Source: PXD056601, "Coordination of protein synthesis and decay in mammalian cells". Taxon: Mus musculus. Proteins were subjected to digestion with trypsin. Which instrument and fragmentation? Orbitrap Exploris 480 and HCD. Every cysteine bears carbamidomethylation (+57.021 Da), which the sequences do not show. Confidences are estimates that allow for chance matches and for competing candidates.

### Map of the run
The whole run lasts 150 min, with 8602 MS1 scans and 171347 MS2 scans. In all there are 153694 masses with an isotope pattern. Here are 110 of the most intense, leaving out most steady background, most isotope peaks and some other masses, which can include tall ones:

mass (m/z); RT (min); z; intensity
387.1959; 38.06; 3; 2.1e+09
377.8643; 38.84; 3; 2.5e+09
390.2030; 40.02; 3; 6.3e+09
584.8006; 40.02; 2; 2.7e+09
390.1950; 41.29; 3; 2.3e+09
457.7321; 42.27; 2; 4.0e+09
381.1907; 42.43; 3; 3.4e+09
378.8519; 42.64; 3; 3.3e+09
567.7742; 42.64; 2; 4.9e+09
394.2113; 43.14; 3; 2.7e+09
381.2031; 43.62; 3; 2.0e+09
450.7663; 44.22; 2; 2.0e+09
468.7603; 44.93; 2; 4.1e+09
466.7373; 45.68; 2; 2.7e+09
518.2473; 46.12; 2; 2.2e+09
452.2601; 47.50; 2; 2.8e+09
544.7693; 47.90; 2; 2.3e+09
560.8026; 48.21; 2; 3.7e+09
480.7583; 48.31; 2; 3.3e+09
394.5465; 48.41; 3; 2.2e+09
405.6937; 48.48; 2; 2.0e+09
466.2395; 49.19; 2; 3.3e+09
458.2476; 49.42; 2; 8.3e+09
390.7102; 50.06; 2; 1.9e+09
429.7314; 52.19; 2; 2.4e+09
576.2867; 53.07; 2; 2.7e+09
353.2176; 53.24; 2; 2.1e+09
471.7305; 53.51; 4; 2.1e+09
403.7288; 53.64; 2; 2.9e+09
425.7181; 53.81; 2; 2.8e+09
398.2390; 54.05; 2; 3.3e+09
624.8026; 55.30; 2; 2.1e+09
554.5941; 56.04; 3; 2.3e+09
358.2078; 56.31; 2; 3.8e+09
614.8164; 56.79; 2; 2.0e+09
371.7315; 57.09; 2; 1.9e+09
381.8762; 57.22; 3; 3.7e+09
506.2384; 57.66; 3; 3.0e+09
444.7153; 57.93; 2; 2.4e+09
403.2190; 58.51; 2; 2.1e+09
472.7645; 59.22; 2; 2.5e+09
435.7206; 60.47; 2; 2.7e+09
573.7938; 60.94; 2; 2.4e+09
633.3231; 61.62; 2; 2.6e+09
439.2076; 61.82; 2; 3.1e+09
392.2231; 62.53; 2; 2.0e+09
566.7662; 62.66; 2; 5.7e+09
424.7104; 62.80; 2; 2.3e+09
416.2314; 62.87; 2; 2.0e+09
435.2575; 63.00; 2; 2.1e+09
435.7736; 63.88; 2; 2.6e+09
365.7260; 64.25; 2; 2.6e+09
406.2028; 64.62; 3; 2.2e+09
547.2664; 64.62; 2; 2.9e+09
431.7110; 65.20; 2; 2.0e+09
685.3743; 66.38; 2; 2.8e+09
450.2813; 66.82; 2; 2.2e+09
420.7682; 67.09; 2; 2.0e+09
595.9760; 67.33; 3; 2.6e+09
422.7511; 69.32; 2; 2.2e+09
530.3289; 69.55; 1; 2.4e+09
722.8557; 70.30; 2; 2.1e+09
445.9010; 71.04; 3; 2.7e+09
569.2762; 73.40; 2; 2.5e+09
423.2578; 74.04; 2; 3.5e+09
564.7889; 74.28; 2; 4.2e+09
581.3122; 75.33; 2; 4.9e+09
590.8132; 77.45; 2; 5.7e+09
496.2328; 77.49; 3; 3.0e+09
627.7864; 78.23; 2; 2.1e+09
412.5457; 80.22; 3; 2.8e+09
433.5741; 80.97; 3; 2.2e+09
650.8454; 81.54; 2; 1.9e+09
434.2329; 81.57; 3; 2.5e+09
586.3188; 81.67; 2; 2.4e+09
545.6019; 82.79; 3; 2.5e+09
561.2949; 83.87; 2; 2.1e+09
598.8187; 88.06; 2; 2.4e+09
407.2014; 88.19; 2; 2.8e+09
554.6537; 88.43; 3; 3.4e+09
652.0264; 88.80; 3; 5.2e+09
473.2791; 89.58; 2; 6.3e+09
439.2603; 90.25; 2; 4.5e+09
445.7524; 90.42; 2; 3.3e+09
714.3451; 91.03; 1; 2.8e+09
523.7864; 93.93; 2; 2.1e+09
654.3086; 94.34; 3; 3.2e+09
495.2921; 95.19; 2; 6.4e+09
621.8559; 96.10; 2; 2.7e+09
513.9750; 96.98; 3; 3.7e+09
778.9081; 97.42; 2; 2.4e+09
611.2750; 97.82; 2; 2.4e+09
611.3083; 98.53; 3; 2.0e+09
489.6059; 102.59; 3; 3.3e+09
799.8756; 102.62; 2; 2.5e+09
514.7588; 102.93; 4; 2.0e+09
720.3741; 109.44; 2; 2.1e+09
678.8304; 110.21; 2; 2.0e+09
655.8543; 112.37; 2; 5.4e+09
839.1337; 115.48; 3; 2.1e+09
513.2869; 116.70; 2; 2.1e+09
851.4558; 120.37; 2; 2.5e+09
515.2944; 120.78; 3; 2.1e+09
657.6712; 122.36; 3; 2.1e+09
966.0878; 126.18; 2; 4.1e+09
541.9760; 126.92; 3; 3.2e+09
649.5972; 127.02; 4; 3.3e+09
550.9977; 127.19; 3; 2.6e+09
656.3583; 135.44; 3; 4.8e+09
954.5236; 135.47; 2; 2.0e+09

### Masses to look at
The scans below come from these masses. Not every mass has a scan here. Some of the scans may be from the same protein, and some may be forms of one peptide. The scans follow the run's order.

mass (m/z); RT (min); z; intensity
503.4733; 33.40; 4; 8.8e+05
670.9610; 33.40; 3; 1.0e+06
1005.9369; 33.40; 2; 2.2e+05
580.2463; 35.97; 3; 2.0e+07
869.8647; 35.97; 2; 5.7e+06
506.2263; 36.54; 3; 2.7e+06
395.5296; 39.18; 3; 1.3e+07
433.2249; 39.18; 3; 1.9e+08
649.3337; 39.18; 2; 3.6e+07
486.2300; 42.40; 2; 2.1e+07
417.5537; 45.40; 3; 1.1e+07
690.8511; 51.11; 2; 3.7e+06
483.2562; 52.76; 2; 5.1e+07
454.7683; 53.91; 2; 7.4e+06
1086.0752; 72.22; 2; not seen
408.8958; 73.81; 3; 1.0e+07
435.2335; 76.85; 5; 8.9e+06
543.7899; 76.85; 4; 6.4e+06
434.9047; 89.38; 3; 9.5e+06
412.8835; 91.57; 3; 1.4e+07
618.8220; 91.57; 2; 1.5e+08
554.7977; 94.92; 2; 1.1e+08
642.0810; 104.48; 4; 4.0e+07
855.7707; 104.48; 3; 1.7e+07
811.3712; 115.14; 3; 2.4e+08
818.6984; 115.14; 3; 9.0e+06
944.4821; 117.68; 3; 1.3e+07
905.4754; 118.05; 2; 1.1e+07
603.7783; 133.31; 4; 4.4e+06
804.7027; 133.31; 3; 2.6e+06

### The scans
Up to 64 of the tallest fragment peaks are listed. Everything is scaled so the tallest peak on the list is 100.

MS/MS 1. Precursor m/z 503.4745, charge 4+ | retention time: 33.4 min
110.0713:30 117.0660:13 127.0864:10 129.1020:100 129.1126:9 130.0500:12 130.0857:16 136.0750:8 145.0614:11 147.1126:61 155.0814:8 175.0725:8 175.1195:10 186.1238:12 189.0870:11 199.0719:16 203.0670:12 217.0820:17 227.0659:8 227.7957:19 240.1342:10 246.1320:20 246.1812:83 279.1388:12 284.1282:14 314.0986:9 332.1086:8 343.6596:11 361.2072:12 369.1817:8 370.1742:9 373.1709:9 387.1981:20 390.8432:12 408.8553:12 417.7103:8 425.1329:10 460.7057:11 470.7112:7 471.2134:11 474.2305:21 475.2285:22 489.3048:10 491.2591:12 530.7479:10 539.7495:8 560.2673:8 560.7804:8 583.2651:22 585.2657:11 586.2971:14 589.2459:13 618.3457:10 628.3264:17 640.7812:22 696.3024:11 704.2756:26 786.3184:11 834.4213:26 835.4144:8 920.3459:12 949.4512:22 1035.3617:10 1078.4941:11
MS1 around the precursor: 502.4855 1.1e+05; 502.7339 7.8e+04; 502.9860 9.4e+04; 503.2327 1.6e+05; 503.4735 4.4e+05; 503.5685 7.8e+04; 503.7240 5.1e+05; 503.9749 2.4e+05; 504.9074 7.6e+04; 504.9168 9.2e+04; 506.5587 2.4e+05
Fragment annotation: {"117.07": "a2", "129.10": "y1-H2O", "130.09": "y1-NH3", "145.06": "b2", "147.11": "y1", "175.07": "internal-DS-CO", "186.12": "internal-GK", "189.09": "internal-SE-CO", "199.07": "internal-SE-H2O", "203.07": "internal-DS", "217.08": "internal-SE", "246.18": "y2", "314.10": "internal-EDS-H2O", "332.11": "internal-EDS", "361.21": "y3", "370.17": "b4-NH3", "373.17": "internal-EKD", "387.20": "b4", "417.71": "y7(2+)", "474.23": "b5", "475.23": "y8(2+)", "489.30": "y4", "530.75": "y9-H2O(2+)", "539.75": "y9(2+)", "583.27": "y10(2+)", "585.27": "b6-NH3", "589.25": "b16(3+)", "618.35": "y5", "640.78": "y11(2+)", "696.30": "y12-H2O(2+)", "834.42": "y7", "949.45": "y8", "1078.49": "y9"}
Plausible peptides:
* SGKNSQEDSEDSEEKDVK (confident, 99%)
Source protein: Nuclear ubiquitous casein and cyclin-dependent kinase substrate 1 (Nucks1, Q80XU3)

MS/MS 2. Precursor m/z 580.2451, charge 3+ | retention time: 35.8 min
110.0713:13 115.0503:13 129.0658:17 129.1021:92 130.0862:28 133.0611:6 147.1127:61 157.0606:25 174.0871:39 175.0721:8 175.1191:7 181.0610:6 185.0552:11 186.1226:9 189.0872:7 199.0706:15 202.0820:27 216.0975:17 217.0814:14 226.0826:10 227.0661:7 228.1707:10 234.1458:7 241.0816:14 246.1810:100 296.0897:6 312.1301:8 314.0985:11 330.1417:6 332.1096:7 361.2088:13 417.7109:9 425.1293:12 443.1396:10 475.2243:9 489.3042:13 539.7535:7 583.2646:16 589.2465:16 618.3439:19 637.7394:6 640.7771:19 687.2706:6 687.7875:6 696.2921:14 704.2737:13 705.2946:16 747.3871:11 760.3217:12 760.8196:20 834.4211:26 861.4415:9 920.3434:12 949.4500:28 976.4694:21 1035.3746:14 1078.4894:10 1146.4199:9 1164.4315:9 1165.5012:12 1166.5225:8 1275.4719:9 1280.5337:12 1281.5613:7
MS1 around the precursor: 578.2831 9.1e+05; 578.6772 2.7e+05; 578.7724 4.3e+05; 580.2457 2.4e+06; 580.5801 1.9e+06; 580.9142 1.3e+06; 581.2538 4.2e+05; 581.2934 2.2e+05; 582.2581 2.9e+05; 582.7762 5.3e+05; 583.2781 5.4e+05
Relative to scan 1, this peptide measures about 272.16 Da lighter. Recurring here: scan 1's y7, y7(2+), y8, y8(2+), y9, y9(2+), y10(2+) and y11(2+). Moved by the same mass: that scan's b5 to 202.08 (b2 here).
Fragment annotation: {"129.10": "y1-H2O", "130.09": "y1-NH3", "147.11": "y1", "174.09": "a2", "185.06": "b2-NH3", "189.09": "internal-SE-CO", "199.07": "internal-SE-H2O", "202.08": "b2", "216.10": "internal-SQ", "217.08": "internal-SE", "228.17": "y2-H2O", "246.18": "y2", "312.13": "b3-H2O", "314.10": "internal-EDS-H2O", "330.14": "b3", "332.11": "internal-EDS", "361.21": "y3", "417.71": "y7(2+)", "475.22": "y8(2+)", "489.30": "y4", "539.75": "y9(2+)", "583.26": "y10(2+)", "618.34": "y5", "640.78": "y11(2+)", "696.29": "y12-H2O(2+)", "705.29": "y12(2+)", "747.39": "y6", "760.32": "y13-H2O(2+)", "760.82": "y13-NH3(2+)", "834.42": "y7", "949.45": "y8", "1078.49": "y9", "1165.50": "y10", "1280.53": "y11"}
Plausible peptides:
* NSQEDSEDSEEKDVK (confident, 99%)
Source protein: Nuclear ubiquitous casein and cyclin-dependent kinase substrate 1 (Nucks1, Q80XU3)

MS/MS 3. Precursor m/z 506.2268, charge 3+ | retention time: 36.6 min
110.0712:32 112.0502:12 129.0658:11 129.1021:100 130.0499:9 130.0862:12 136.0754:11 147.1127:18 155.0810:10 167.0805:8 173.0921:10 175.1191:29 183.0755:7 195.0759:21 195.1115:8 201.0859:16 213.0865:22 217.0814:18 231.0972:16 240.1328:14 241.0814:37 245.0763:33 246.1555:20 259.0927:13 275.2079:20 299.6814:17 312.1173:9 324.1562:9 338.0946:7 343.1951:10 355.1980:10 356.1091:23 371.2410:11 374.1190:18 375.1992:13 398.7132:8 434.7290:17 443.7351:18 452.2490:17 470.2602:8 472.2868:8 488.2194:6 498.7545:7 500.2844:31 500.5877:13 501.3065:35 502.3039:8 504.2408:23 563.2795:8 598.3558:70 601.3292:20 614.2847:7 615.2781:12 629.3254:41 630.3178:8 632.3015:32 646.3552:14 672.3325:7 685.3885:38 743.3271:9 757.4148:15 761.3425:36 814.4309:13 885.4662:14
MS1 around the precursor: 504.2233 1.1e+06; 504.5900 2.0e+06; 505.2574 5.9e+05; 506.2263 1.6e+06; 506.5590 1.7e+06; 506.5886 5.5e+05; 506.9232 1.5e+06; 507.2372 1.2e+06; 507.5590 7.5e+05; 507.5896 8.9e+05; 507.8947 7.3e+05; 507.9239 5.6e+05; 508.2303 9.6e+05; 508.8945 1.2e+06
Fragment annotation: {"129.10": "y1-H2O", "130.09": "y1-NH3", "147.11": "y1", "231.10": "a2", "241.08": "b2-H2O", "259.09": "b2", "275.21": "y2", "299.68": "y5(2+)", "324.16": "internal-PPE", "343.20": "y6(2+)", "355.20": "internal-PEK", "356.11": "b3-H2O", "374.12": "b3", "398.71": "y7-H2O(2+)", "434.73": "y8-NH3(2+)", "452.25": "internal-PPEK", "498.75": "y9-H2O(2+)", "501.31": "y4", "563.28": "y10-H2O(2+)", "598.36": "y5", "685.39": "y6", "814.43": "y7", "885.47": "y8"}
Plausible peptides:
* EEDEEAESPPEKK (confident, 99%)
Source protein: Nuclear ubiquitous casein and cyclin-dependent kinase substrate 1 (Nucks1, Q80XU3)
Further peaks fit a co-eluting peptide: RTLEEKEQEEAR [z=3] - y1 175.12, y2 246.16, b3 371.24, y3 375.20, b4 500.28, y4 504.24, b5 629.33, y5 632.30, b6 757.41, y6 761.34

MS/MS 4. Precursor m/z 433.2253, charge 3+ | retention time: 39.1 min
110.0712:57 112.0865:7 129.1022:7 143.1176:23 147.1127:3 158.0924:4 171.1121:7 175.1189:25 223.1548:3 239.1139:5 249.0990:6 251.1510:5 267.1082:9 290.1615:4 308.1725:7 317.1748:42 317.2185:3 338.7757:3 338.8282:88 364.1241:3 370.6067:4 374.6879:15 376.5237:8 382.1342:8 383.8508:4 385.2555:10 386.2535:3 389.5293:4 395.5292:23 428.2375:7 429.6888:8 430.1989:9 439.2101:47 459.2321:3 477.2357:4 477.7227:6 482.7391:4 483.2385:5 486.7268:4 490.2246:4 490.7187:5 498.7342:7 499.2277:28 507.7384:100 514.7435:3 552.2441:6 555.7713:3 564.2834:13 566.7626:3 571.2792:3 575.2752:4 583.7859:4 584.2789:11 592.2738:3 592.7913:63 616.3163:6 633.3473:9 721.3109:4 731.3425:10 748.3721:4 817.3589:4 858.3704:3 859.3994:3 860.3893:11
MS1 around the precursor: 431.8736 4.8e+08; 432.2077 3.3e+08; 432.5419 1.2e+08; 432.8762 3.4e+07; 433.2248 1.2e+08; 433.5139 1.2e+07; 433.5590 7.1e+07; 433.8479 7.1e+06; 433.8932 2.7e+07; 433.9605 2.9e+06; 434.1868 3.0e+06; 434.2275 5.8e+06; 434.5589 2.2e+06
Fragment annotation: {"110.07": "imm(H)", "112.09": "imm(R-NH3)", "143.12": "a2", "158.09": "y1-NH3", "171.11": "b2", "175.12": "y1", "223.15": "internal-IH-CO", "239.11": "internal-HE-CO", "249.10": "internal-HE-H2O", "251.15": "internal-IH", "267.11": "internal-HE", "308.17": "y5-H2O(2+)", "317.17": "y5(2+)", "338.83": "y8(3+)", "364.12": "internal-HED-H2O", "374.69": "y6(2+)", "376.52": "y9(3+)", "382.13": "internal-HED", "395.53": "y10(3+)", "428.24": "y3-NH3", "439.21": "y7(2+)", "459.23": "internal-STNR", "498.73": "y8-H2O(2+)", "499.23": "y8-NH3(2+)", "507.74": "y8(2+)", "555.77": "y9-NH3(2+)", "564.28": "y9(2+)", "583.79": "y10-H2O(2+)", "584.28": "y10-NH3(2+)", "592.79": "y10(2+)", "616.32": "y5-NH3", "633.35": "y5", "731.34": "y6-NH3", "748.37": "y6", "859.40": "y7-H2O", "860.39": "y7-NH3"}
Plausible peptides:
* LGIHEDSTNRR (confident, 99%)
Source protein: Heat shock protein HSP 90-beta (Hsp90ab1, P11499)

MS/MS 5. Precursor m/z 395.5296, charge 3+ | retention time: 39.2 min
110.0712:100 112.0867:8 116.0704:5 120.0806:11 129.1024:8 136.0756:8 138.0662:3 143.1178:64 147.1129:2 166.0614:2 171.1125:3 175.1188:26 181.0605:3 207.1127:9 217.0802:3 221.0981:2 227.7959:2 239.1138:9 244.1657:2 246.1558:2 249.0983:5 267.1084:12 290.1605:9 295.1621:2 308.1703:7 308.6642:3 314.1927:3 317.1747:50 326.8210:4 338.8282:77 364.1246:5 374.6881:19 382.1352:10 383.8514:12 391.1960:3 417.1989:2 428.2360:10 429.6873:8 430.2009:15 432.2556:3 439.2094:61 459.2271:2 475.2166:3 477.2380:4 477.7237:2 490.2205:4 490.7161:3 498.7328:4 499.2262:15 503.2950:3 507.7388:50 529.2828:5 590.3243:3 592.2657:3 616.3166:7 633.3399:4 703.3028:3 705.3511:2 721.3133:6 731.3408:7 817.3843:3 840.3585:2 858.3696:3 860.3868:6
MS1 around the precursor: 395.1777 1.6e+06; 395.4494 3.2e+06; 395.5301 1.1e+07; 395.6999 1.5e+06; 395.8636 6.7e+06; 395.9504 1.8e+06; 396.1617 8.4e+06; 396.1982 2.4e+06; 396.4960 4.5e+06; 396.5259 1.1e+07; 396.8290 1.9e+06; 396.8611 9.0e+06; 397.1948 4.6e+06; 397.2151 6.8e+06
Against scan 4, the neutral mass is about 113.09 Da lighter. The two peak together, so the shorter may have broken off the longer in the ion source. Recurring here: scan 4's y1, y5, y5(2+), y6(2+), y7(2+), y8(2+) and y8(3+).
Fragment annotation: {"110.07": "imm(H)", "112.09": "imm(R-NH3)", "143.12": "a2", "171.11": "b2", "175.12": "y1", "239.11": "internal-HE-CO", "249.10": "internal-HE-H2O", "267.11": "internal-HE", "290.16": "b3-H2O", "308.17": "b3", "308.66": "y5-NH3(2+)", "314.19": "y2-NH3", "317.17": "y5(2+)", "338.83": "y8(3+)", "364.12": "internal-HED-H2O", "374.69": "y6(2+)", "382.14": "internal-HED", "428.24": "y3-NH3", "430.20": "y7-H2O(2+)", "439.21": "y7(2+)", "459.23": "internal-STNR", "498.73": "y8-H2O(2+)", "499.23": "y8-NH3(2+)", "507.74": "y8(2+)", "529.28": "y4-NH3", "616.32": "y5-NH3", "633.34": "y5", "731.34": "y6-NH3", "860.39": "y7-NH3"}
Plausible peptides:
* GIHEDSTNRR (confident, 99%)
Source protein: Heat shock protein HSP 90-beta (Hsp90ab1, P11499)

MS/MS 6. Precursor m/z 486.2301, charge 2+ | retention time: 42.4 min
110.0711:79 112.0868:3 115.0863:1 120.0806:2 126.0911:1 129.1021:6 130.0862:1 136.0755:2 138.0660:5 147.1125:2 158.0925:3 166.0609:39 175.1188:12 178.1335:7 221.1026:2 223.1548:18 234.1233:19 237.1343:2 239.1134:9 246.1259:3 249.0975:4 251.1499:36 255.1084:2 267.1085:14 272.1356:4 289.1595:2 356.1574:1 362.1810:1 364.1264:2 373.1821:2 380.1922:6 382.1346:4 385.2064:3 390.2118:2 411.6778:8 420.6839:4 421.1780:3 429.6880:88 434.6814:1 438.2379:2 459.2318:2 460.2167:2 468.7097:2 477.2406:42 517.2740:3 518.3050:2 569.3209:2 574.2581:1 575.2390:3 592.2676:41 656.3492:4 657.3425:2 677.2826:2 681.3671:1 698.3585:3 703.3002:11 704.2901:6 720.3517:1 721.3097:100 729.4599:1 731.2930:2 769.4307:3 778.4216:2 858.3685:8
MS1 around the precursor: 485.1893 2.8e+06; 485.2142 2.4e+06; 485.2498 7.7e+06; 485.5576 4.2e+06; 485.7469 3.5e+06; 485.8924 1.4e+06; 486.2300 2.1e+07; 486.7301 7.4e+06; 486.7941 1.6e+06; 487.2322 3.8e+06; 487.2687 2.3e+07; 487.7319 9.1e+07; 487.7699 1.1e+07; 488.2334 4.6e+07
Fragment annotation: {"110.07": "imm(H)", "112.09": "imm(R-NH3)", "158.09": "y1-NH3", "175.12": "y1", "223.15": "a2", "239.11": "internal-HE-CO", "249.10": "internal-HE-H2O", "251.15": "b2", "267.11": "internal-HE", "272.14": "y2-NH3", "289.16": "y2", "362.18": "b3-H2O", "364.13": "internal-HED-H2O", "373.18": "y3-NH3", "380.19": "b3", "382.13": "internal-HED", "390.21": "y3", "420.68": "y7-H2O(2+)", "421.18": "y7-NH3(2+)", "429.69": "y7(2+)", "459.23": "y4-H2O", "460.22": "y4-NH3", "477.24": "y4", "574.26": "y5-H2O", "575.24": "y5-NH3", "592.27": "y5", "703.30": "y6-H2O", "704.29": "y6-NH3", "721.31": "y6", "858.37": "y7"}
Plausible peptides:
* IHEDSTNR (confident, 99%)
Source protein: Heat shock protein HSP 90-beta (Hsp90ab1, P11499)

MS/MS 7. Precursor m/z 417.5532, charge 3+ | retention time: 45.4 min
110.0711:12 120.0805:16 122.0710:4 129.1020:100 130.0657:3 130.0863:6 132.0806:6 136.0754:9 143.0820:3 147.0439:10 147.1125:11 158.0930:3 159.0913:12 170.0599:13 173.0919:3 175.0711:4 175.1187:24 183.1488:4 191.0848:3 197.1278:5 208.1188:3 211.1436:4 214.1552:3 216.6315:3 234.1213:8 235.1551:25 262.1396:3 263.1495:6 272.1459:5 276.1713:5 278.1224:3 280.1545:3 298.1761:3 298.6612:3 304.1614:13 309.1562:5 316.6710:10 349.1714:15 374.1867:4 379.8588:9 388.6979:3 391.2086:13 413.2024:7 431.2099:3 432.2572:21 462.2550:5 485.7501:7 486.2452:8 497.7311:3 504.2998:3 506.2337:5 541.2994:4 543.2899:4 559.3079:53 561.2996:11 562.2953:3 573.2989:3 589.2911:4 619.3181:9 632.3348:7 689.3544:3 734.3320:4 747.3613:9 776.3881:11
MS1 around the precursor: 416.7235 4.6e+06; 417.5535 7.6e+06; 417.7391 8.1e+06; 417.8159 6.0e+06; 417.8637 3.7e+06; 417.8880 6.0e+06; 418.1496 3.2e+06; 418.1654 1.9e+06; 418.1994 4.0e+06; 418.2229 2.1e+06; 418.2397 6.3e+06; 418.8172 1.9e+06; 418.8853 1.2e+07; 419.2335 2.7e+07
Fragment annotation: {"136.08": "imm(Y)", "158.09": "y1-NH3", "175.12": "y1", "272.15": "y5-H2O(2+)", "543.29": "y5-H2O", "561.30": "y5", "562.30": "b4", "689.35": "y6"}
Plausible peptides:
* (+42.01)-SRIYQDSALR (doubtful, 25%)
Source protein: Arpin (Arpin, Q9D0A3), if the peptide is right

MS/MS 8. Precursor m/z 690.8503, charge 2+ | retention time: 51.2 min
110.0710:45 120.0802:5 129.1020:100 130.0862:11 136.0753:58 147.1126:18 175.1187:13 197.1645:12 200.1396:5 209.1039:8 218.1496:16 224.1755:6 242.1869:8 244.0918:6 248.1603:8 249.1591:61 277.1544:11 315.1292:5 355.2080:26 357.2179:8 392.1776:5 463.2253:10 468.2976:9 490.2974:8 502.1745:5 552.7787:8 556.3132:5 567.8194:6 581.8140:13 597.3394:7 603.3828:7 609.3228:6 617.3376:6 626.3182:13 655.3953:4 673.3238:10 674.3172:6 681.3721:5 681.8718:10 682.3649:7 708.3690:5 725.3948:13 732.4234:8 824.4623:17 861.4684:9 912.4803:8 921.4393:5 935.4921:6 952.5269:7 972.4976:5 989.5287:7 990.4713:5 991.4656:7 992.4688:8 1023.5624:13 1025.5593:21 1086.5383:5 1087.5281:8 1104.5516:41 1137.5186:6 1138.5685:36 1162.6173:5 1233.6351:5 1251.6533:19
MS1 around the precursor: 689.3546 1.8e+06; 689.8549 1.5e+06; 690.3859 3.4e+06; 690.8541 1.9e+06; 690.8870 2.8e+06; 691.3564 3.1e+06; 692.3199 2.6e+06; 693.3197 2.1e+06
Fragment annotation: {"129.10": "y1-H2O", "130.09": "y1-NH3", "136.08": "imm(Y)", "147.11": "y1", "248.16": "y2", "249.16": "a2", "277.15": "b2", "392.18": "b3", "490.30": "y4", "502.17": "internal-DQEE", "552.78": "y9(2+)", "603.38": "y5", "609.32": "y10(2+)", "732.42": "y6", "861.47": "y7", "972.50": "y8-NH3", "989.53": "y8", "1086.54": "y9-H2O", "1087.53": "y9-NH3", "1104.55": "y9"}
Plausible peptides:
* YIDQEELNKTK (confident, 99%)
Source protein: Heat shock protein HSP 90-beta (Hsp90ab1, P11499) (or a close relative)

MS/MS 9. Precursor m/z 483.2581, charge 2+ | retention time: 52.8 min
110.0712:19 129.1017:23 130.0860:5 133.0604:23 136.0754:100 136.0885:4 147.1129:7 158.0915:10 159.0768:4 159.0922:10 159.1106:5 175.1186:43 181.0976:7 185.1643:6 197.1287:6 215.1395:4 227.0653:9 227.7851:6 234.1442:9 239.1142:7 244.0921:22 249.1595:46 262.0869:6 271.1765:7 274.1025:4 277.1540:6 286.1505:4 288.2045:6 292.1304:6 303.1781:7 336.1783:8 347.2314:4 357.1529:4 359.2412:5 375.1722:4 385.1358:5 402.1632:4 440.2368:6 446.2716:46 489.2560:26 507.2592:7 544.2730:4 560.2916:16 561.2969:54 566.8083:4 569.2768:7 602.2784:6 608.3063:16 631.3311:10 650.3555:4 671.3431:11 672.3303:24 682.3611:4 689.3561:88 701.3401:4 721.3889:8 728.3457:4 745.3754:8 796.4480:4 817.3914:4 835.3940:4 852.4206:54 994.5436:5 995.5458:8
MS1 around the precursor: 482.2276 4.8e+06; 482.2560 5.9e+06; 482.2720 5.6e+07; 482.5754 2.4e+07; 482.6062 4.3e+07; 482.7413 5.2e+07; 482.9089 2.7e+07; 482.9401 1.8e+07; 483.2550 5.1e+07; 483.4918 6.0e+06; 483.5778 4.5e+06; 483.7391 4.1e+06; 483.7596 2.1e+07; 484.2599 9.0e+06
Fragment annotation: {"136.08": "imm(Y)", "158.09": "y1-NH3", "159.08": "internal-SA", "175.12": "y1", "244.09": "internal-QD", "249.16": "a2", "271.18": "y2-NH3", "274.10": "internal-DSA", "277.15": "b2", "288.20": "y2", "292.13": "internal-YQ", "336.18": "y6-H2O(2+)", "359.24": "y3", "402.16": "internal-QDSA", "446.27": "y4", "544.27": "y5-NH3", "561.30": "y5", "671.34": "y6-H2O", "672.33": "y6-NH3", "689.36": "y6", "835.39": "y7-NH3", "852.42": "y7"}
Plausible peptides:
* IYQDSALR (confident, 99%)
Source protein: Arpin (Arpin, Q9D0A3)
Further peaks fit a co-eluting peptide: IVTHAQLLEQHR [z=3] - y3 440.24, y4 569.28, y5 682.36, y8 994.54

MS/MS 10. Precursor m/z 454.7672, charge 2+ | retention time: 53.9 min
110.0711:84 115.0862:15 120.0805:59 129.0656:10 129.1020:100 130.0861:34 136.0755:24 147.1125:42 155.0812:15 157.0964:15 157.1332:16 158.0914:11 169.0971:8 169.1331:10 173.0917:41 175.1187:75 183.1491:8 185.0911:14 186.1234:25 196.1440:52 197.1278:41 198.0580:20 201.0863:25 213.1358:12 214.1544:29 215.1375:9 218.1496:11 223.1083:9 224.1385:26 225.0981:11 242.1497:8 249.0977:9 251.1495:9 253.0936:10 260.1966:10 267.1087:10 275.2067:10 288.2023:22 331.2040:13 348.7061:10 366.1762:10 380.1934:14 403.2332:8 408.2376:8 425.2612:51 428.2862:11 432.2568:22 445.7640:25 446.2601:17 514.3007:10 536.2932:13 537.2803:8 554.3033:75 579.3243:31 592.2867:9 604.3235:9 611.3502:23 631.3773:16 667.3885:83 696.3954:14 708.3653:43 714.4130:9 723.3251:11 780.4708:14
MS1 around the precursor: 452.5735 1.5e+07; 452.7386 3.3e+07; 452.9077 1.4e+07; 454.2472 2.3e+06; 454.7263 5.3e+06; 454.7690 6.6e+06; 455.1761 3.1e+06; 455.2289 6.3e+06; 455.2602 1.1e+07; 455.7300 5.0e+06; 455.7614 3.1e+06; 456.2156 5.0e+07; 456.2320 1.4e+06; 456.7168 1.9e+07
Fragment annotation: {"110.07": "imm(H)", "158.09": "y1-NH3", "175.12": "y1", "214.15": "a2", "224.14": "b2-H2O", "242.15": "b2", "288.20": "y2", "380.19": "internal-IEH", "408.24": "y3-NH3", "425.26": "y3", "445.76": "parent-H2O(2+)", "446.26": "parent-NH3(2+)", "536.29": "y4-H2O", "537.28": "y4-NH3", "554.30": "y4", "667.39": "y5", "780.47": "y6"}
Plausible peptides:
* QLIEHLR (confident, 99%)
Source protein: Coiled-coil domain-containing protein 22 (Ccdc22, Q9JIG7)

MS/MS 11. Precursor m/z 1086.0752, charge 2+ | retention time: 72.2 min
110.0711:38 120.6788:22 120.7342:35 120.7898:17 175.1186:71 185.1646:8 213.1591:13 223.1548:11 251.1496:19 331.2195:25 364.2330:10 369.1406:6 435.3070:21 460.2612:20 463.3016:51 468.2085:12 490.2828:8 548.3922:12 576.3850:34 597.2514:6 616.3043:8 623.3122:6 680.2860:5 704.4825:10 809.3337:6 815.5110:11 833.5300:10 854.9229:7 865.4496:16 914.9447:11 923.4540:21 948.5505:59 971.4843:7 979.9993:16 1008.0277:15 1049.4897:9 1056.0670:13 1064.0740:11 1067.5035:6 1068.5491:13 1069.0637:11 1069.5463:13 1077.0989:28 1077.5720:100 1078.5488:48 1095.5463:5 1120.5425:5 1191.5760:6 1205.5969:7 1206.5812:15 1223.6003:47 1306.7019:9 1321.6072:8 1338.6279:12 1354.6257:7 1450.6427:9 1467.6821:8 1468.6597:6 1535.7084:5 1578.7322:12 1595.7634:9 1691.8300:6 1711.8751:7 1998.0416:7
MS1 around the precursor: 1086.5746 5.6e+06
Fragment annotation: {"110.07": "imm(H)", "175.12": "y1", "185.16": "a2", "213.16": "b2", "223.15": "internal-LH-CO", "251.15": "internal-LH", "331.22": "y2", "364.23": "internal-ILH", "435.31": "a4", "460.26": "y3", "463.30": "b4", "548.39": "a5", "576.39": "b5", "704.48": "b6", "815.51": "b7-H2O", "833.53": "b7", "854.92": "y13(2+)", "865.45": "y6", "914.94": "y14-NH3(2+)", "923.45": "y14(2+)", "948.55": "b8", "971.48": "y15-NH3(2+)", "980.00": "y15(2+)", "1077.57": "parent-NH3(2+)", "1095.55": "y8", "1205.60": "y9-H2O", "1206.58": "y9-NH3", "1223.60": "y9", "1306.70": "b11", "1321.61": "y10-NH3", "1338.63": "y10", "1450.64": "y11-NH3", "1467.68": "y11", "1578.73": "y12-NH3", "1595.76": "y12", "1691.83": "y13-NH3", "1711.88": "b14"}
Plausible peptides:
* VILHLKEDQTEYLEERR (confident, 99%)
Source protein: Heat shock protein HSP 90-beta (Hsp90ab1, P11499) (or a close relative)

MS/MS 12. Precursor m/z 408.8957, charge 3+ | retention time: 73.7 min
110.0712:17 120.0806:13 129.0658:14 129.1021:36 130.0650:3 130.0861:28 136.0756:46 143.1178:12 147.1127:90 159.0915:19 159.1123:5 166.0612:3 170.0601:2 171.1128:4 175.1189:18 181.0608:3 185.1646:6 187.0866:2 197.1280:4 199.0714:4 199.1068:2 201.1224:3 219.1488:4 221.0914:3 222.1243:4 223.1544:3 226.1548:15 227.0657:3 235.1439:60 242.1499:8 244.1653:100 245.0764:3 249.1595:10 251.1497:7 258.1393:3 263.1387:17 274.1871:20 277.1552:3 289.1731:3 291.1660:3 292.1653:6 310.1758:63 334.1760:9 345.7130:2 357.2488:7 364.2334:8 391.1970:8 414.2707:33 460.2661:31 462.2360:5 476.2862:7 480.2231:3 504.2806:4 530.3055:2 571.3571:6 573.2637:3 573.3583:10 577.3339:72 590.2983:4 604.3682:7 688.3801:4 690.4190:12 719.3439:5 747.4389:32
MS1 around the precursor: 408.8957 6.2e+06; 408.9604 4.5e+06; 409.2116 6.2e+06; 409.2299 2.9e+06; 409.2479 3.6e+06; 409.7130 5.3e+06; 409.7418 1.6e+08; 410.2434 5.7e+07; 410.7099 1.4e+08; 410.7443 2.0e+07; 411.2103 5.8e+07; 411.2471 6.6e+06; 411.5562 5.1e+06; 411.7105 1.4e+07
Fragment annotation: {"110.07": "imm(H)", "129.10": "y1-H2O", "130.09": "y1-NH3", "147.11": "y1", "159.09": "imm(W)", "364.23": "b3", "462.24": "y3", "573.26": "y4-NH3", "590.30": "y4"}
Plausible peptides:
* LIHLASQWEK (fairly confident, 90%)
Source protein: Coiled-coil domain-containing protein 22 (Ccdc22, Q9JIG7)

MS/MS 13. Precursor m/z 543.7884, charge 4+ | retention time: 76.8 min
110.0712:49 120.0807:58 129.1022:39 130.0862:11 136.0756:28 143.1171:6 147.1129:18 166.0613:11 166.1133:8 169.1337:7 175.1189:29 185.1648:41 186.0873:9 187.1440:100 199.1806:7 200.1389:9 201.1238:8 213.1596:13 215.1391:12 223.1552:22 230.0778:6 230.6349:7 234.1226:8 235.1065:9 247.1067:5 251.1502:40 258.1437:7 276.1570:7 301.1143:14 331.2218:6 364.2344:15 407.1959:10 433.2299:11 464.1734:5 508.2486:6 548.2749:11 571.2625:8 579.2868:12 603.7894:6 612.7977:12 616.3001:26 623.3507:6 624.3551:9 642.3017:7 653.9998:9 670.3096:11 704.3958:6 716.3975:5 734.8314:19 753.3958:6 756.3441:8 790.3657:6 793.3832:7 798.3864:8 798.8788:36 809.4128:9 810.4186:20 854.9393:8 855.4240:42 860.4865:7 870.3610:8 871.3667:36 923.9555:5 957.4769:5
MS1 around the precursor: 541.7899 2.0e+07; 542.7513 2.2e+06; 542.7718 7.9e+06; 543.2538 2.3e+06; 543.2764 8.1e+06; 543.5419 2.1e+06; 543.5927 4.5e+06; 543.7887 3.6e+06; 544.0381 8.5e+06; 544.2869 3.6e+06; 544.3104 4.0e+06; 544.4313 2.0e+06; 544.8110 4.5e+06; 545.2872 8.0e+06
Compared with scan 11, the neutral mass is about 0.99 Da heavier. The peaks in common include that scan's b2, y1 and y2. Moved by the same mass, divided by the ion's charge: scan 11's y13(2+) to 855.42, y14(2+) to 923.96.
Fragment annotation: {"110.07": "imm(H)", "136.08": "imm(Y)", "166.11": "y2(2+)", "175.12": "y1", "185.16": "a2", "213.16": "b2", "230.63": "y3(2+)", "331.22": "y2", "364.23": "internal-ILH", "433.23": "y6(2+)", "548.27": "y8(2+)", "603.79": "y9-H2O(2+)", "612.80": "y9(2+)", "616.30": "y14(3+)", "654.00": "y15(3+)", "670.31": "y10(2+)", "734.83": "y11(2+)", "790.37": "y12-NH3(2+)", "798.88": "y12(2+)", "855.42": "y13(2+)", "923.96": "y14(2+)"}
Plausible peptides:
* VILHLKEDQ(+0.98)TEYLEERR (confident, 99%)
Source protein: Heat shock protein HSP 90-beta (Hsp90ab1, P11499) (or a close relative)

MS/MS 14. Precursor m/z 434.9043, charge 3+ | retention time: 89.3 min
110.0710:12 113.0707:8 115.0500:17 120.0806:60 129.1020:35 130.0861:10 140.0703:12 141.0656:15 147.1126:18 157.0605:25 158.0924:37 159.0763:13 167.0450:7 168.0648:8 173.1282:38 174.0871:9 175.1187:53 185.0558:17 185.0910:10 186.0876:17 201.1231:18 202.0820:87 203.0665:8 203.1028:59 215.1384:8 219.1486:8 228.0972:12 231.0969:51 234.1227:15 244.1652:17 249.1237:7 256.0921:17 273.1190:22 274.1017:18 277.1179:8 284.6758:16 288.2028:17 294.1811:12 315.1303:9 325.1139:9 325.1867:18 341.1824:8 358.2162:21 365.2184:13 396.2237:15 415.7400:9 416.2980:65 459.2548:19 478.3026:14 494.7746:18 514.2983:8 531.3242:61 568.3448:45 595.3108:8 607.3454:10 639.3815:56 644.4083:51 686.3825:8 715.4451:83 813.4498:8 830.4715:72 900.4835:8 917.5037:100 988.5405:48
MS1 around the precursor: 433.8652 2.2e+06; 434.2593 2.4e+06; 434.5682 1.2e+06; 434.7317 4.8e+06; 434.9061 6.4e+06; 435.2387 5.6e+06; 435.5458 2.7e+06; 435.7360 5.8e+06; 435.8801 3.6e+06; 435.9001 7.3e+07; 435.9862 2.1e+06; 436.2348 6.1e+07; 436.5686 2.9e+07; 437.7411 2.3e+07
Fragment annotation: {"141.07": "internal-AS-H2O", "158.09": "y1-NH3", "159.08": "internal-AS", "173.13": "a2", "174.09": "internal-SN-CO", "175.12": "y1", "185.06": "internal-SD-H2O", "186.09": "internal-NA", "201.12": "b2", "202.08": "internal-SN", "203.07": "internal-SD", "256.09": "internal-ASD-H2O", "273.12": "internal-SNA", "274.10": "internal-ASD", "288.20": "y2", "415.74": "y7(2+)", "416.30": "y3", "459.25": "y8(2+)", "494.77": "y9(2+)", "514.30": "y4-NH3", "531.32": "y4", "595.31": "y11(2+)", "644.41": "y5", "715.45": "y6", "813.45": "y7-NH3", "830.47": "y7", "900.48": "y8-NH3", "917.50": "y8", "988.54": "y9"}
Plausible peptides:
* ISNASDALDKIR (confident, 99%)
Source protein: Heat shock protein HSP 90-beta (Hsp90ab1, P11499) (or a close relative)

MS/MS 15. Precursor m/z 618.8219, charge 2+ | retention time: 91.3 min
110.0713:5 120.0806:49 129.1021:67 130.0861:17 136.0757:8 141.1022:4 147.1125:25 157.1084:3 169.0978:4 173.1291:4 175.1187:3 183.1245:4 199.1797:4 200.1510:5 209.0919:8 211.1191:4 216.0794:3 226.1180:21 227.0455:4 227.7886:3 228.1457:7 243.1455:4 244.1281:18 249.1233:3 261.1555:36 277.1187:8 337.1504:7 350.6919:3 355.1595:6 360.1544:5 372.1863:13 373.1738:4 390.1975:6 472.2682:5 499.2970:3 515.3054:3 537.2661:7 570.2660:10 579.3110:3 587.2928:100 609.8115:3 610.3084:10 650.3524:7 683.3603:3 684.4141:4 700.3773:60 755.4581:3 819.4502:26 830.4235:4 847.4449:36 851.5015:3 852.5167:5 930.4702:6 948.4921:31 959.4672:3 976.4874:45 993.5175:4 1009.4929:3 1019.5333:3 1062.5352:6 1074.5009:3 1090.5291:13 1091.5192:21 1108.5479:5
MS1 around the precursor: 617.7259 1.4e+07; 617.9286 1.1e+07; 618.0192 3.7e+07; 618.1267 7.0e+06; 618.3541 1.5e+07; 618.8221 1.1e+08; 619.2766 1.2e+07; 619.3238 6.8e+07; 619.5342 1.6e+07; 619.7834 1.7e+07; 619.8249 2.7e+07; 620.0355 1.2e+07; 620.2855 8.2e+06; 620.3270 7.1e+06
Fragment annotation: {"120.08": "imm(F)", "129.10": "y1-H2O", "130.09": "y1-NH3", "141.10": "internal-AP-CO", "147.11": "y1", "169.10": "internal-AP", "200.15": "a2", "211.12": "b2-NH3", "228.15": "b2", "243.15": "y2-H2O", "244.13": "y2-NH3", "249.12": "internal-FE-CO", "261.16": "y2", "277.12": "internal-FE", "350.69": "b6(2+)", "360.15": "internal-PFD", "372.19": "y3-H2O", "373.17": "y3-NH3", "390.20": "y3", "472.27": "b4", "537.27": "y4", "570.27": "b5-NH3", "587.29": "b5", "609.81": "parent-H2O(2+)", "610.31": "parent-NH3(2+)", "650.35": "y5", "700.38": "b6", "819.45": "a7", "830.42": "b7-NH3", "847.44": "b7", "948.49": "a8", "959.47": "b8-NH3", "976.49": "b8", "1009.49": "y8", "1062.54": "a9", "1090.53": "b9"}
Plausible peptides:
* RAPFDLFENK (confident, 99%)
Source protein: Heat shock protein HSP 90-beta (Hsp90ab1, P11499)

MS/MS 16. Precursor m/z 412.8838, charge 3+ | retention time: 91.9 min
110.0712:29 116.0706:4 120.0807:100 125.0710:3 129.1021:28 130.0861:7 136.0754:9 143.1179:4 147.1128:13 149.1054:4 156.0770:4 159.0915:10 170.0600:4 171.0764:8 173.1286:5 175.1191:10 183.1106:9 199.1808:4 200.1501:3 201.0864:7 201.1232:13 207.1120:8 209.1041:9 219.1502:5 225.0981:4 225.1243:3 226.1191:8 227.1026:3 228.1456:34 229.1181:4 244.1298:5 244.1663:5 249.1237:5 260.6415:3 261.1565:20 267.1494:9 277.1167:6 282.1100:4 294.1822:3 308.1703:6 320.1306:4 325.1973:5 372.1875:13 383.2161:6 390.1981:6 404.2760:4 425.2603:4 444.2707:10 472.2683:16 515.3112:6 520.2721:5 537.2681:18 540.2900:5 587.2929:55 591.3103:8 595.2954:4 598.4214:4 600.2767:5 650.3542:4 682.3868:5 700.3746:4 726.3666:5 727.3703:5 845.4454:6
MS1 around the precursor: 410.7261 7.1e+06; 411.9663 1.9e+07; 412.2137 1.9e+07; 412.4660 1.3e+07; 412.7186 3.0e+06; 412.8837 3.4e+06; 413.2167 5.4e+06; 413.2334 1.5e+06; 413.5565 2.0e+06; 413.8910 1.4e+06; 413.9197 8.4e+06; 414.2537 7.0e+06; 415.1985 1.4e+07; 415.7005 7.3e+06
Same neutral mass as scan 15, at another charge. The peaks in common include that scan's b4, b5, b6, y1, y2, y3, y4 and y5.
Fragment annotation: {"120.08": "imm(F)", "129.10": "y1-H2O", "130.09": "y1-NH3", "147.11": "y1", "200.15": "a2", "201.12": "internal-DL-CO", "228.15": "b2", "229.12": "internal-DL", "244.13": "y2-NH3", "249.12": "internal-FE-CO", "261.16": "y2", "277.12": "internal-FE", "308.17": "b3-NH3", "325.20": "b3", "372.19": "y3-H2O", "390.20": "y3", "444.27": "a4", "472.27": "b4", "537.27": "y4", "587.29": "b5", "650.35": "y5", "700.37": "b6"}
Plausible peptides:
* RAPFDLFENK (confident, 99%)
Source protein: Heat shock protein HSP 90-beta (Hsp90ab1, P11499)

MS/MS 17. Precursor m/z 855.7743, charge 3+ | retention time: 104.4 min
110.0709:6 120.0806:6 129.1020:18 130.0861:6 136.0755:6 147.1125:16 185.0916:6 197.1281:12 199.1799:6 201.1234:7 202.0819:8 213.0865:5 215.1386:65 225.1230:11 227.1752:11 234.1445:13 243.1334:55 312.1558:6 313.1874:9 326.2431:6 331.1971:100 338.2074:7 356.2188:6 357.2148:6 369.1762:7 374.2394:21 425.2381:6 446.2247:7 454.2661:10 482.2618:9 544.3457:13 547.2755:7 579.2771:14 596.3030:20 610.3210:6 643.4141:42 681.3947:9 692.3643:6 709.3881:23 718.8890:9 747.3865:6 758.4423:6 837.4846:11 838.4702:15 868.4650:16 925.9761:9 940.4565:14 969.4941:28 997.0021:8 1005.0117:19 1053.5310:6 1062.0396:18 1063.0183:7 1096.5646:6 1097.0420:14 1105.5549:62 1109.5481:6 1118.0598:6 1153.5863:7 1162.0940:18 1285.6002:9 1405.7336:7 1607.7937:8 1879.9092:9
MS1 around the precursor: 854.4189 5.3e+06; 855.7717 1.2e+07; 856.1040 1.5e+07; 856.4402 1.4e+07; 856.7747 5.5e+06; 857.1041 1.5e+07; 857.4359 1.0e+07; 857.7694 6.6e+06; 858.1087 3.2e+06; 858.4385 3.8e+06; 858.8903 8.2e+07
Fragment annotation: {"129.10": "y1-H2O", "130.09": "y1-NH3", "136.08": "imm(Y)", "147.11": "y1", "185.09": "internal-PS", "199.18": "internal-LI-CO", "201.12": "internal-IS", "202.08": "internal-SN", "213.09": "internal-DP", "215.14": "a2", "225.12": "b2-H2O", "227.18": "internal-LI", "234.14": "y2", "243.13": "b2", "313.19": "y3-H2O", "331.20": "y3", "338.21": "b3-H2O", "356.22": "b3", "357.21": "internal-LDK", "425.24": "b4-H2O", "446.22": "y4", "547.28": "y5", "610.32": "b6-H2O", "718.89": "y12(2+)", "747.39": "y7", "868.47": "y15(2+)", "925.98": "y16(2+)", "969.49": "y17(2+)", "1005.01": "y18(2+)", "1062.04": "y19(2+)", "1097.04": "y20-NH3(2+)", "1105.55": "y20(2+)", "1109.55": "b20-NH3(2+)", "1118.06": "b20(2+)", "1153.59": "y21-NH3(2+)", "1162.09": "y21(2+)"}
Plausible peptides:
* ELISNASDALDKIRYESLTDPSK (confident, 99%)
Source protein: Heat shock protein HSP 90-beta (Hsp90ab1, P11499)

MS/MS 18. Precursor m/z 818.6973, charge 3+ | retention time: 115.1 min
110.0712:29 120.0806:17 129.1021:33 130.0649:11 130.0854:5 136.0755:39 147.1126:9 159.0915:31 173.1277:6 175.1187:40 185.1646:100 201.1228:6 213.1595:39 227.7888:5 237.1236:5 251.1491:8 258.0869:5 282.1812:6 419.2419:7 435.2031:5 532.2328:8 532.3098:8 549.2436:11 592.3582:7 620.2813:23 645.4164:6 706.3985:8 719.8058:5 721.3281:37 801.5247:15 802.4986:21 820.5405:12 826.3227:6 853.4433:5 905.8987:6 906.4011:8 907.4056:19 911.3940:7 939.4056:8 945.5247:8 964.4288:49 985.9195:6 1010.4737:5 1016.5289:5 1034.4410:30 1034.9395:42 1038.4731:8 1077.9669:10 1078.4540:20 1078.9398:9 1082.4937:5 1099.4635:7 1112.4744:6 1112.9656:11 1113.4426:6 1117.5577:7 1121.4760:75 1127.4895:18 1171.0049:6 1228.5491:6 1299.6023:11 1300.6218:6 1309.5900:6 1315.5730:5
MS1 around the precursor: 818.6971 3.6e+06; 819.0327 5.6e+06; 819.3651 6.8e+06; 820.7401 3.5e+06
Fragment annotation: none made
Plausible peptides: no reliable match

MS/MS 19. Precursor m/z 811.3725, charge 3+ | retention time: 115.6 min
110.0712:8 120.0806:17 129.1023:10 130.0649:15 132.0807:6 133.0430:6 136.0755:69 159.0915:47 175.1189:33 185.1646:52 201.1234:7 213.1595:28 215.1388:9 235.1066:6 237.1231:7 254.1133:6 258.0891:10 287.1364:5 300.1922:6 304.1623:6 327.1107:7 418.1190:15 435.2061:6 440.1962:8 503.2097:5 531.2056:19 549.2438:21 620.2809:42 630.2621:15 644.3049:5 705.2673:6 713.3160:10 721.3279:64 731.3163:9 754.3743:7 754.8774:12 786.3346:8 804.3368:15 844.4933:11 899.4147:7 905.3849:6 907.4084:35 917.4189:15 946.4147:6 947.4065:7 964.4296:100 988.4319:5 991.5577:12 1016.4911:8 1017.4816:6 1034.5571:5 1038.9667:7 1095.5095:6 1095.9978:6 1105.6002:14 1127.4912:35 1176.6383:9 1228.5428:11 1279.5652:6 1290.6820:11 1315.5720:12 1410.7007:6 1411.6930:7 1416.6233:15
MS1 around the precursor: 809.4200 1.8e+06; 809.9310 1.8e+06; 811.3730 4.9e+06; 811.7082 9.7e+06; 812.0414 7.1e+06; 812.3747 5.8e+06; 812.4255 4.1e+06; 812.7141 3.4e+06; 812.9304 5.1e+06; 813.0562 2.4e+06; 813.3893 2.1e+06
Fragment annotation: {"133.04": "imm(C(cam))", "136.08": "imm(Y)", "159.09": "imm(W)", "175.12": "y1", "185.16": "a2", "201.12": "internal-VT", "213.16": "b2", "258.09": "internal-PC", "287.14": "y2-NH3", "300.19": "b3", "304.16": "y2", "418.12": "internal-PCC", "435.21": "y3", "531.21": "internal-PCCI", "549.24": "y4", "620.28": "y5", "644.30": "b6", "721.33": "y6", "731.32": "internal-PCCIVT", "804.34": "b7", "899.41": "b8-H2O", "907.41": "y7", "917.42": "b8", "946.41": "y8-H2O", "947.41": "y8-NH3", "964.43": "y8", "1016.49": "b9", "1127.49": "y9", "1228.54": "y10", "1315.57": "y11", "1416.62": "y12"}
Plausible peptides:
* LVSSPCCIVTSTYGWTANMER (confident, 99%)
Source protein: Heat shock protein HSP 90-beta (Hsp90ab1, P11499)

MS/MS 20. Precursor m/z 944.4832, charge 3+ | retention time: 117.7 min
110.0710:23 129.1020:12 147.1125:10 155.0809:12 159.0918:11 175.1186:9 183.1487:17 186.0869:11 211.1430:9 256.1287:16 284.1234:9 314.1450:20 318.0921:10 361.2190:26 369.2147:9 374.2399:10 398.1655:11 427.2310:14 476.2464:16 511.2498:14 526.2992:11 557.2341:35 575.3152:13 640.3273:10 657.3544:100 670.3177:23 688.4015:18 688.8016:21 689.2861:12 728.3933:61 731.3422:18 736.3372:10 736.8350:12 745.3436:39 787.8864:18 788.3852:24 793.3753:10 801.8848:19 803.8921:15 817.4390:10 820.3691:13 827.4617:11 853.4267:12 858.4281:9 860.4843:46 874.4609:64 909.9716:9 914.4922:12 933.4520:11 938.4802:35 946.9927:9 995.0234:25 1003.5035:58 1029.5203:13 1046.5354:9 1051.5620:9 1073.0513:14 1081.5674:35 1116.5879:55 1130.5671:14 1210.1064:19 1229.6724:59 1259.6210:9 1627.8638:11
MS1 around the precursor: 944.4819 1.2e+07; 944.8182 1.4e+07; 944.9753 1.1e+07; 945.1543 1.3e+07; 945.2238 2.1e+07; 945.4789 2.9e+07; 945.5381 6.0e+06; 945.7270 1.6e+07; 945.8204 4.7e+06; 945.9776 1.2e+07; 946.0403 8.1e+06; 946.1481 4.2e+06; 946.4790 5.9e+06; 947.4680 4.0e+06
Fragment annotation: {"110.07": "imm(H)", "155.08": "internal-PG", "159.09": "imm(W)", "175.12": "y1", "183.15": "a2", "211.14": "b2", "256.13": "internal-PGT", "284.12": "internal-DPA", "361.22": "y3", "369.21": "b4", "476.25": "y4", "557.23": "internal-PGTWD", "575.32": "y5", "670.32": "b6", "688.40": "y6", "736.34": "b15-H2O(2+)", "736.84": "b15-NH3(2+)", "745.34": "b15(2+)", "793.38": "b16-NH3(2+)", "801.88": "b16(2+)", "817.44": "y7", "858.43": "b17(2+)", "874.46": "y8", "938.48": "parent-H2O(3+)", "946.99": "y18(2+)", "1003.50": "y9", "1073.05": "y21-NH3(2+)", "1081.57": "y21(2+)", "1116.59": "y10", "1130.57": "y22-NH3(2+)", "1229.67": "y11", "1627.86": "y16"}
Plausible peptides:
* LPGTWDPATHQGGNGILLEGELVDVSR (confident, 99%)
Source protein: Arpin (Arpin, Q9D0A3)
Further peaks fit a co-eluting peptide: GQQLVMMPNKHNVEVLGILSDDVETDSVAPGENLK [z=4] - y1 147.11, b2 186.09, b3 314.15, y3 374.24, b4 427.23, b5 526.30, y6 657.35, y7 728.39, y8 827.46, y9 914.49, y10 1029.52

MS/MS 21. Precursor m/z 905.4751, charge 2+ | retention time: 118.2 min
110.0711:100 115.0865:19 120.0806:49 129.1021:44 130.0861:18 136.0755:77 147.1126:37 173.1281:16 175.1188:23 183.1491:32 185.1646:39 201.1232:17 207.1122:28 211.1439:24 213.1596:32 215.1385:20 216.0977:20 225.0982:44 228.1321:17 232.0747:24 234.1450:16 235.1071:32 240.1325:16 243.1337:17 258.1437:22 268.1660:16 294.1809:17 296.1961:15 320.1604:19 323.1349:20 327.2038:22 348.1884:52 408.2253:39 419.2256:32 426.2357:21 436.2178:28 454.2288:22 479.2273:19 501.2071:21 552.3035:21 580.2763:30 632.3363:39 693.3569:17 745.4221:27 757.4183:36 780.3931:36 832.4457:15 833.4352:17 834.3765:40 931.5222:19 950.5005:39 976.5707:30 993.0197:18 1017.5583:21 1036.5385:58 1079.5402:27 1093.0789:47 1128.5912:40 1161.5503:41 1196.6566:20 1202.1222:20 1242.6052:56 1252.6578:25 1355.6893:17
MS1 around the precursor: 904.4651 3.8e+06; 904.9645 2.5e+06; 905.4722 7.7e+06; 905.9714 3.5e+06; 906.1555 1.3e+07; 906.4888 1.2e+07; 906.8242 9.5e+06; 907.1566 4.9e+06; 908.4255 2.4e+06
Fragment annotation: {"110.07": "imm(H)", "120.08": "imm(F)", "129.10": "y1-H2O", "130.09": "y1-NH3", "136.08": "imm(Y)", "147.11": "y1", "225.10": "b2", "258.14": "y2-H2O", "501.21": "b4", "552.30": "y4", "834.38": "b7", "976.57": "y8", "1196.66": "y10"}
Plausible peptides:
* HSQ(+0.98)FIGYPITLYLEK (leaning, 80%)
Source protein: Heat shock protein HSP 90-beta (Hsp90ab1, P11499), if the peptide is right

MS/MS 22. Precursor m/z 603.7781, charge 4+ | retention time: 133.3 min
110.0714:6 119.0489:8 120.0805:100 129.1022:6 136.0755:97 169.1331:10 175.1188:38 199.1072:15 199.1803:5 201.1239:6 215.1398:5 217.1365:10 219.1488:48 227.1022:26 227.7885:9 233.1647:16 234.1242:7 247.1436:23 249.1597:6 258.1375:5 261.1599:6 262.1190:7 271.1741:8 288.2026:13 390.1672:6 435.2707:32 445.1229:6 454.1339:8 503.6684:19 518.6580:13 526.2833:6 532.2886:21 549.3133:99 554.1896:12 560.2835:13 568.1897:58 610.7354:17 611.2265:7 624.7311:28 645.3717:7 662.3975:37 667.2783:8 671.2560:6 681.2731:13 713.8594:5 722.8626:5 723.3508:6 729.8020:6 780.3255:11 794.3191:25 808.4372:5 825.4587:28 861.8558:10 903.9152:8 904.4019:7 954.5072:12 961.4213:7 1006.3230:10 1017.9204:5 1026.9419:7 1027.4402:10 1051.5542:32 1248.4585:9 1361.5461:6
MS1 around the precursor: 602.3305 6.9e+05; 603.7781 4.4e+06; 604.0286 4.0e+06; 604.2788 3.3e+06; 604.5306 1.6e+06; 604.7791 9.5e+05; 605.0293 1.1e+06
Fragment annotation: {"120.08": "imm(F)", "136.08": "imm(Y)", "175.12": "y1", "199.11": "internal-PE-CO", "219.15": "a2", "227.10": "internal-PE", "233.16": "internal-FI-CO", "234.12": "internal-NF-CO", "247.14": "b2", "261.16": "internal-FI", "262.12": "internal-NF", "271.17": "y2-NH3", "288.20": "y2", "390.17": "internal-PEY", "435.27": "y3", "526.28": "y8(2+)", "532.29": "y4-NH3", "549.31": "y4", "645.37": "y5-NH3", "662.40": "y5", "808.44": "y6-NH3", "825.46": "y6", "903.92": "y14(2+)", "954.51": "y7", "961.42": "y15(2+)", "1006.32": "b8", "1017.92": "y16-H2O(2+)", "1026.94": "y16(2+)", "1027.44": "y16(2+) 13C", "1051.55": "y8", "1248.46": "b10", "1361.55": "b11"}
Plausible peptides:
* VFIMDSCDELIPEYLNFIR plus a calcium ion in place of two protons (+37.947 Da), site not determined (fairly confident, 90%)
Source protein: Heat shock protein HSP 90-beta (Hsp90ab1, P11499)

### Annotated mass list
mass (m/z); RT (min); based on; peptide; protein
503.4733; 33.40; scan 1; SGKNSQEDSEDSEEKDVK; Nucks1
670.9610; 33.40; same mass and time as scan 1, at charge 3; SGKNSQEDSEDSEEKDVK; Nucks1
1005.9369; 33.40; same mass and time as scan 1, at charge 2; SGKNSQEDSEDSEEKDVK; Nucks1
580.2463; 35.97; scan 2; NSQEDSEDSEEKDVK; Nucks1
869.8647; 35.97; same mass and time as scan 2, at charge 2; NSQEDSEDSEEKDVK; Nucks1
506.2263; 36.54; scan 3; EEDEEAESPPEKK; Nucks1
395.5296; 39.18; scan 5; GIHEDSTNRR; Hsp90ab1
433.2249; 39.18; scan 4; LGIHEDSTNRR; Hsp90ab1
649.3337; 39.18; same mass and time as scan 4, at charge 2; LGIHEDSTNRR; Hsp90ab1
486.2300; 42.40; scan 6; IHEDSTNR; Hsp90ab1
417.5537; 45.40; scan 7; (+42.01)-SRIYQDSALR (only a guess); Arpin, if the peptide is right
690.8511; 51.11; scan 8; YIDQEELNKTK; Hsp90ab1 (or a close relative)
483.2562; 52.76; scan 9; IYQDSALR; Arpin
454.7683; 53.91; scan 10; QLIEHLR; Ccdc22
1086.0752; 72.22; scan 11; VILHLKEDQTEYLEERR; Hsp90ab1 (or a close relative)
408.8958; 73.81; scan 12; LIHLASQWEK; Ccdc22
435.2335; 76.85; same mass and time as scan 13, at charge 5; VILHLKEDQ(+0.98)TEYLEERR; Hsp90ab1 (or a close relative)
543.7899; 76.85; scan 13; VILHLKEDQ(+0.98)TEYLEERR; Hsp90ab1 (or a close relative)
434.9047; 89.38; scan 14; ISNASDALDKIR; Hsp90ab1 (or a close relative)
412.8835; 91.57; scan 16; RAPFDLFENK; Hsp90ab1
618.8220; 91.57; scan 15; RAPFDLFENK; Hsp90ab1
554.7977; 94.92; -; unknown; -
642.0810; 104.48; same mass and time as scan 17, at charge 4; ELISNASDALDKIRYESLTDPSK; Hsp90ab1
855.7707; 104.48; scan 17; ELISNASDALDKIRYESLTDPSK; Hsp90ab1
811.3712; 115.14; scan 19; LVSSPCCIVTSTYGWTANMER; Hsp90ab1
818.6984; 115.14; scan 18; unknown; -
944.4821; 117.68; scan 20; LPGTWDPATHQGGNGILLEGELVDVSR; Arpin
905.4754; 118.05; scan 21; HSQ(+0.98)FIGYPITLYLEK (uncertain); Hsp90ab1, if the peptide is right
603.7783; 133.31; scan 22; VFIMDSCDELIPEYLNFIR + a calcium ion in place of two protons (+37.947 Da) (site open); Hsp90ab1
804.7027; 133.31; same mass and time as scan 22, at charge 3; VFIMDSCDELIPEYLNFIR + a calcium ion in place of two protons (+37.947 Da) (site open); Hsp90ab1

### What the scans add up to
- Scans 1, 2 and 3: 3 peptides of Nuclear ubiquitous casein and cyclin-dependent kinase substrate 1 (Nucks1, Q80XU3). These scans cover residues 50-67 and 207-219 of its 234 residues.
- Scans 4, 5, 6, 8, 11, 13, 14, 15, 16, 17, 19 and 22: 10 peptides of Heat shock protein HSP 90-beta (Hsp90ab1, P11499). These scans cover residues 42-64, 181-197, 276-286, 338-347, 360-378, 439-449 and 584-604 of its 724 residues. 3 of the peptides could also come from a close relative. Scan 21 may belong here too.
- Scans 9 and 20: 2 peptides of Arpin (Arpin, Q9D0A3). These scans cover residues 4-11 and 20-46 of its 226 residues. Scan 7 may belong here too.
- Scans 10 and 12: 2 peptides of Coiled-coil domain-containing protein 22 (Ccdc22, Q9JIG7). These scans cover residues 251-257 and 414-423 of its 627 residues.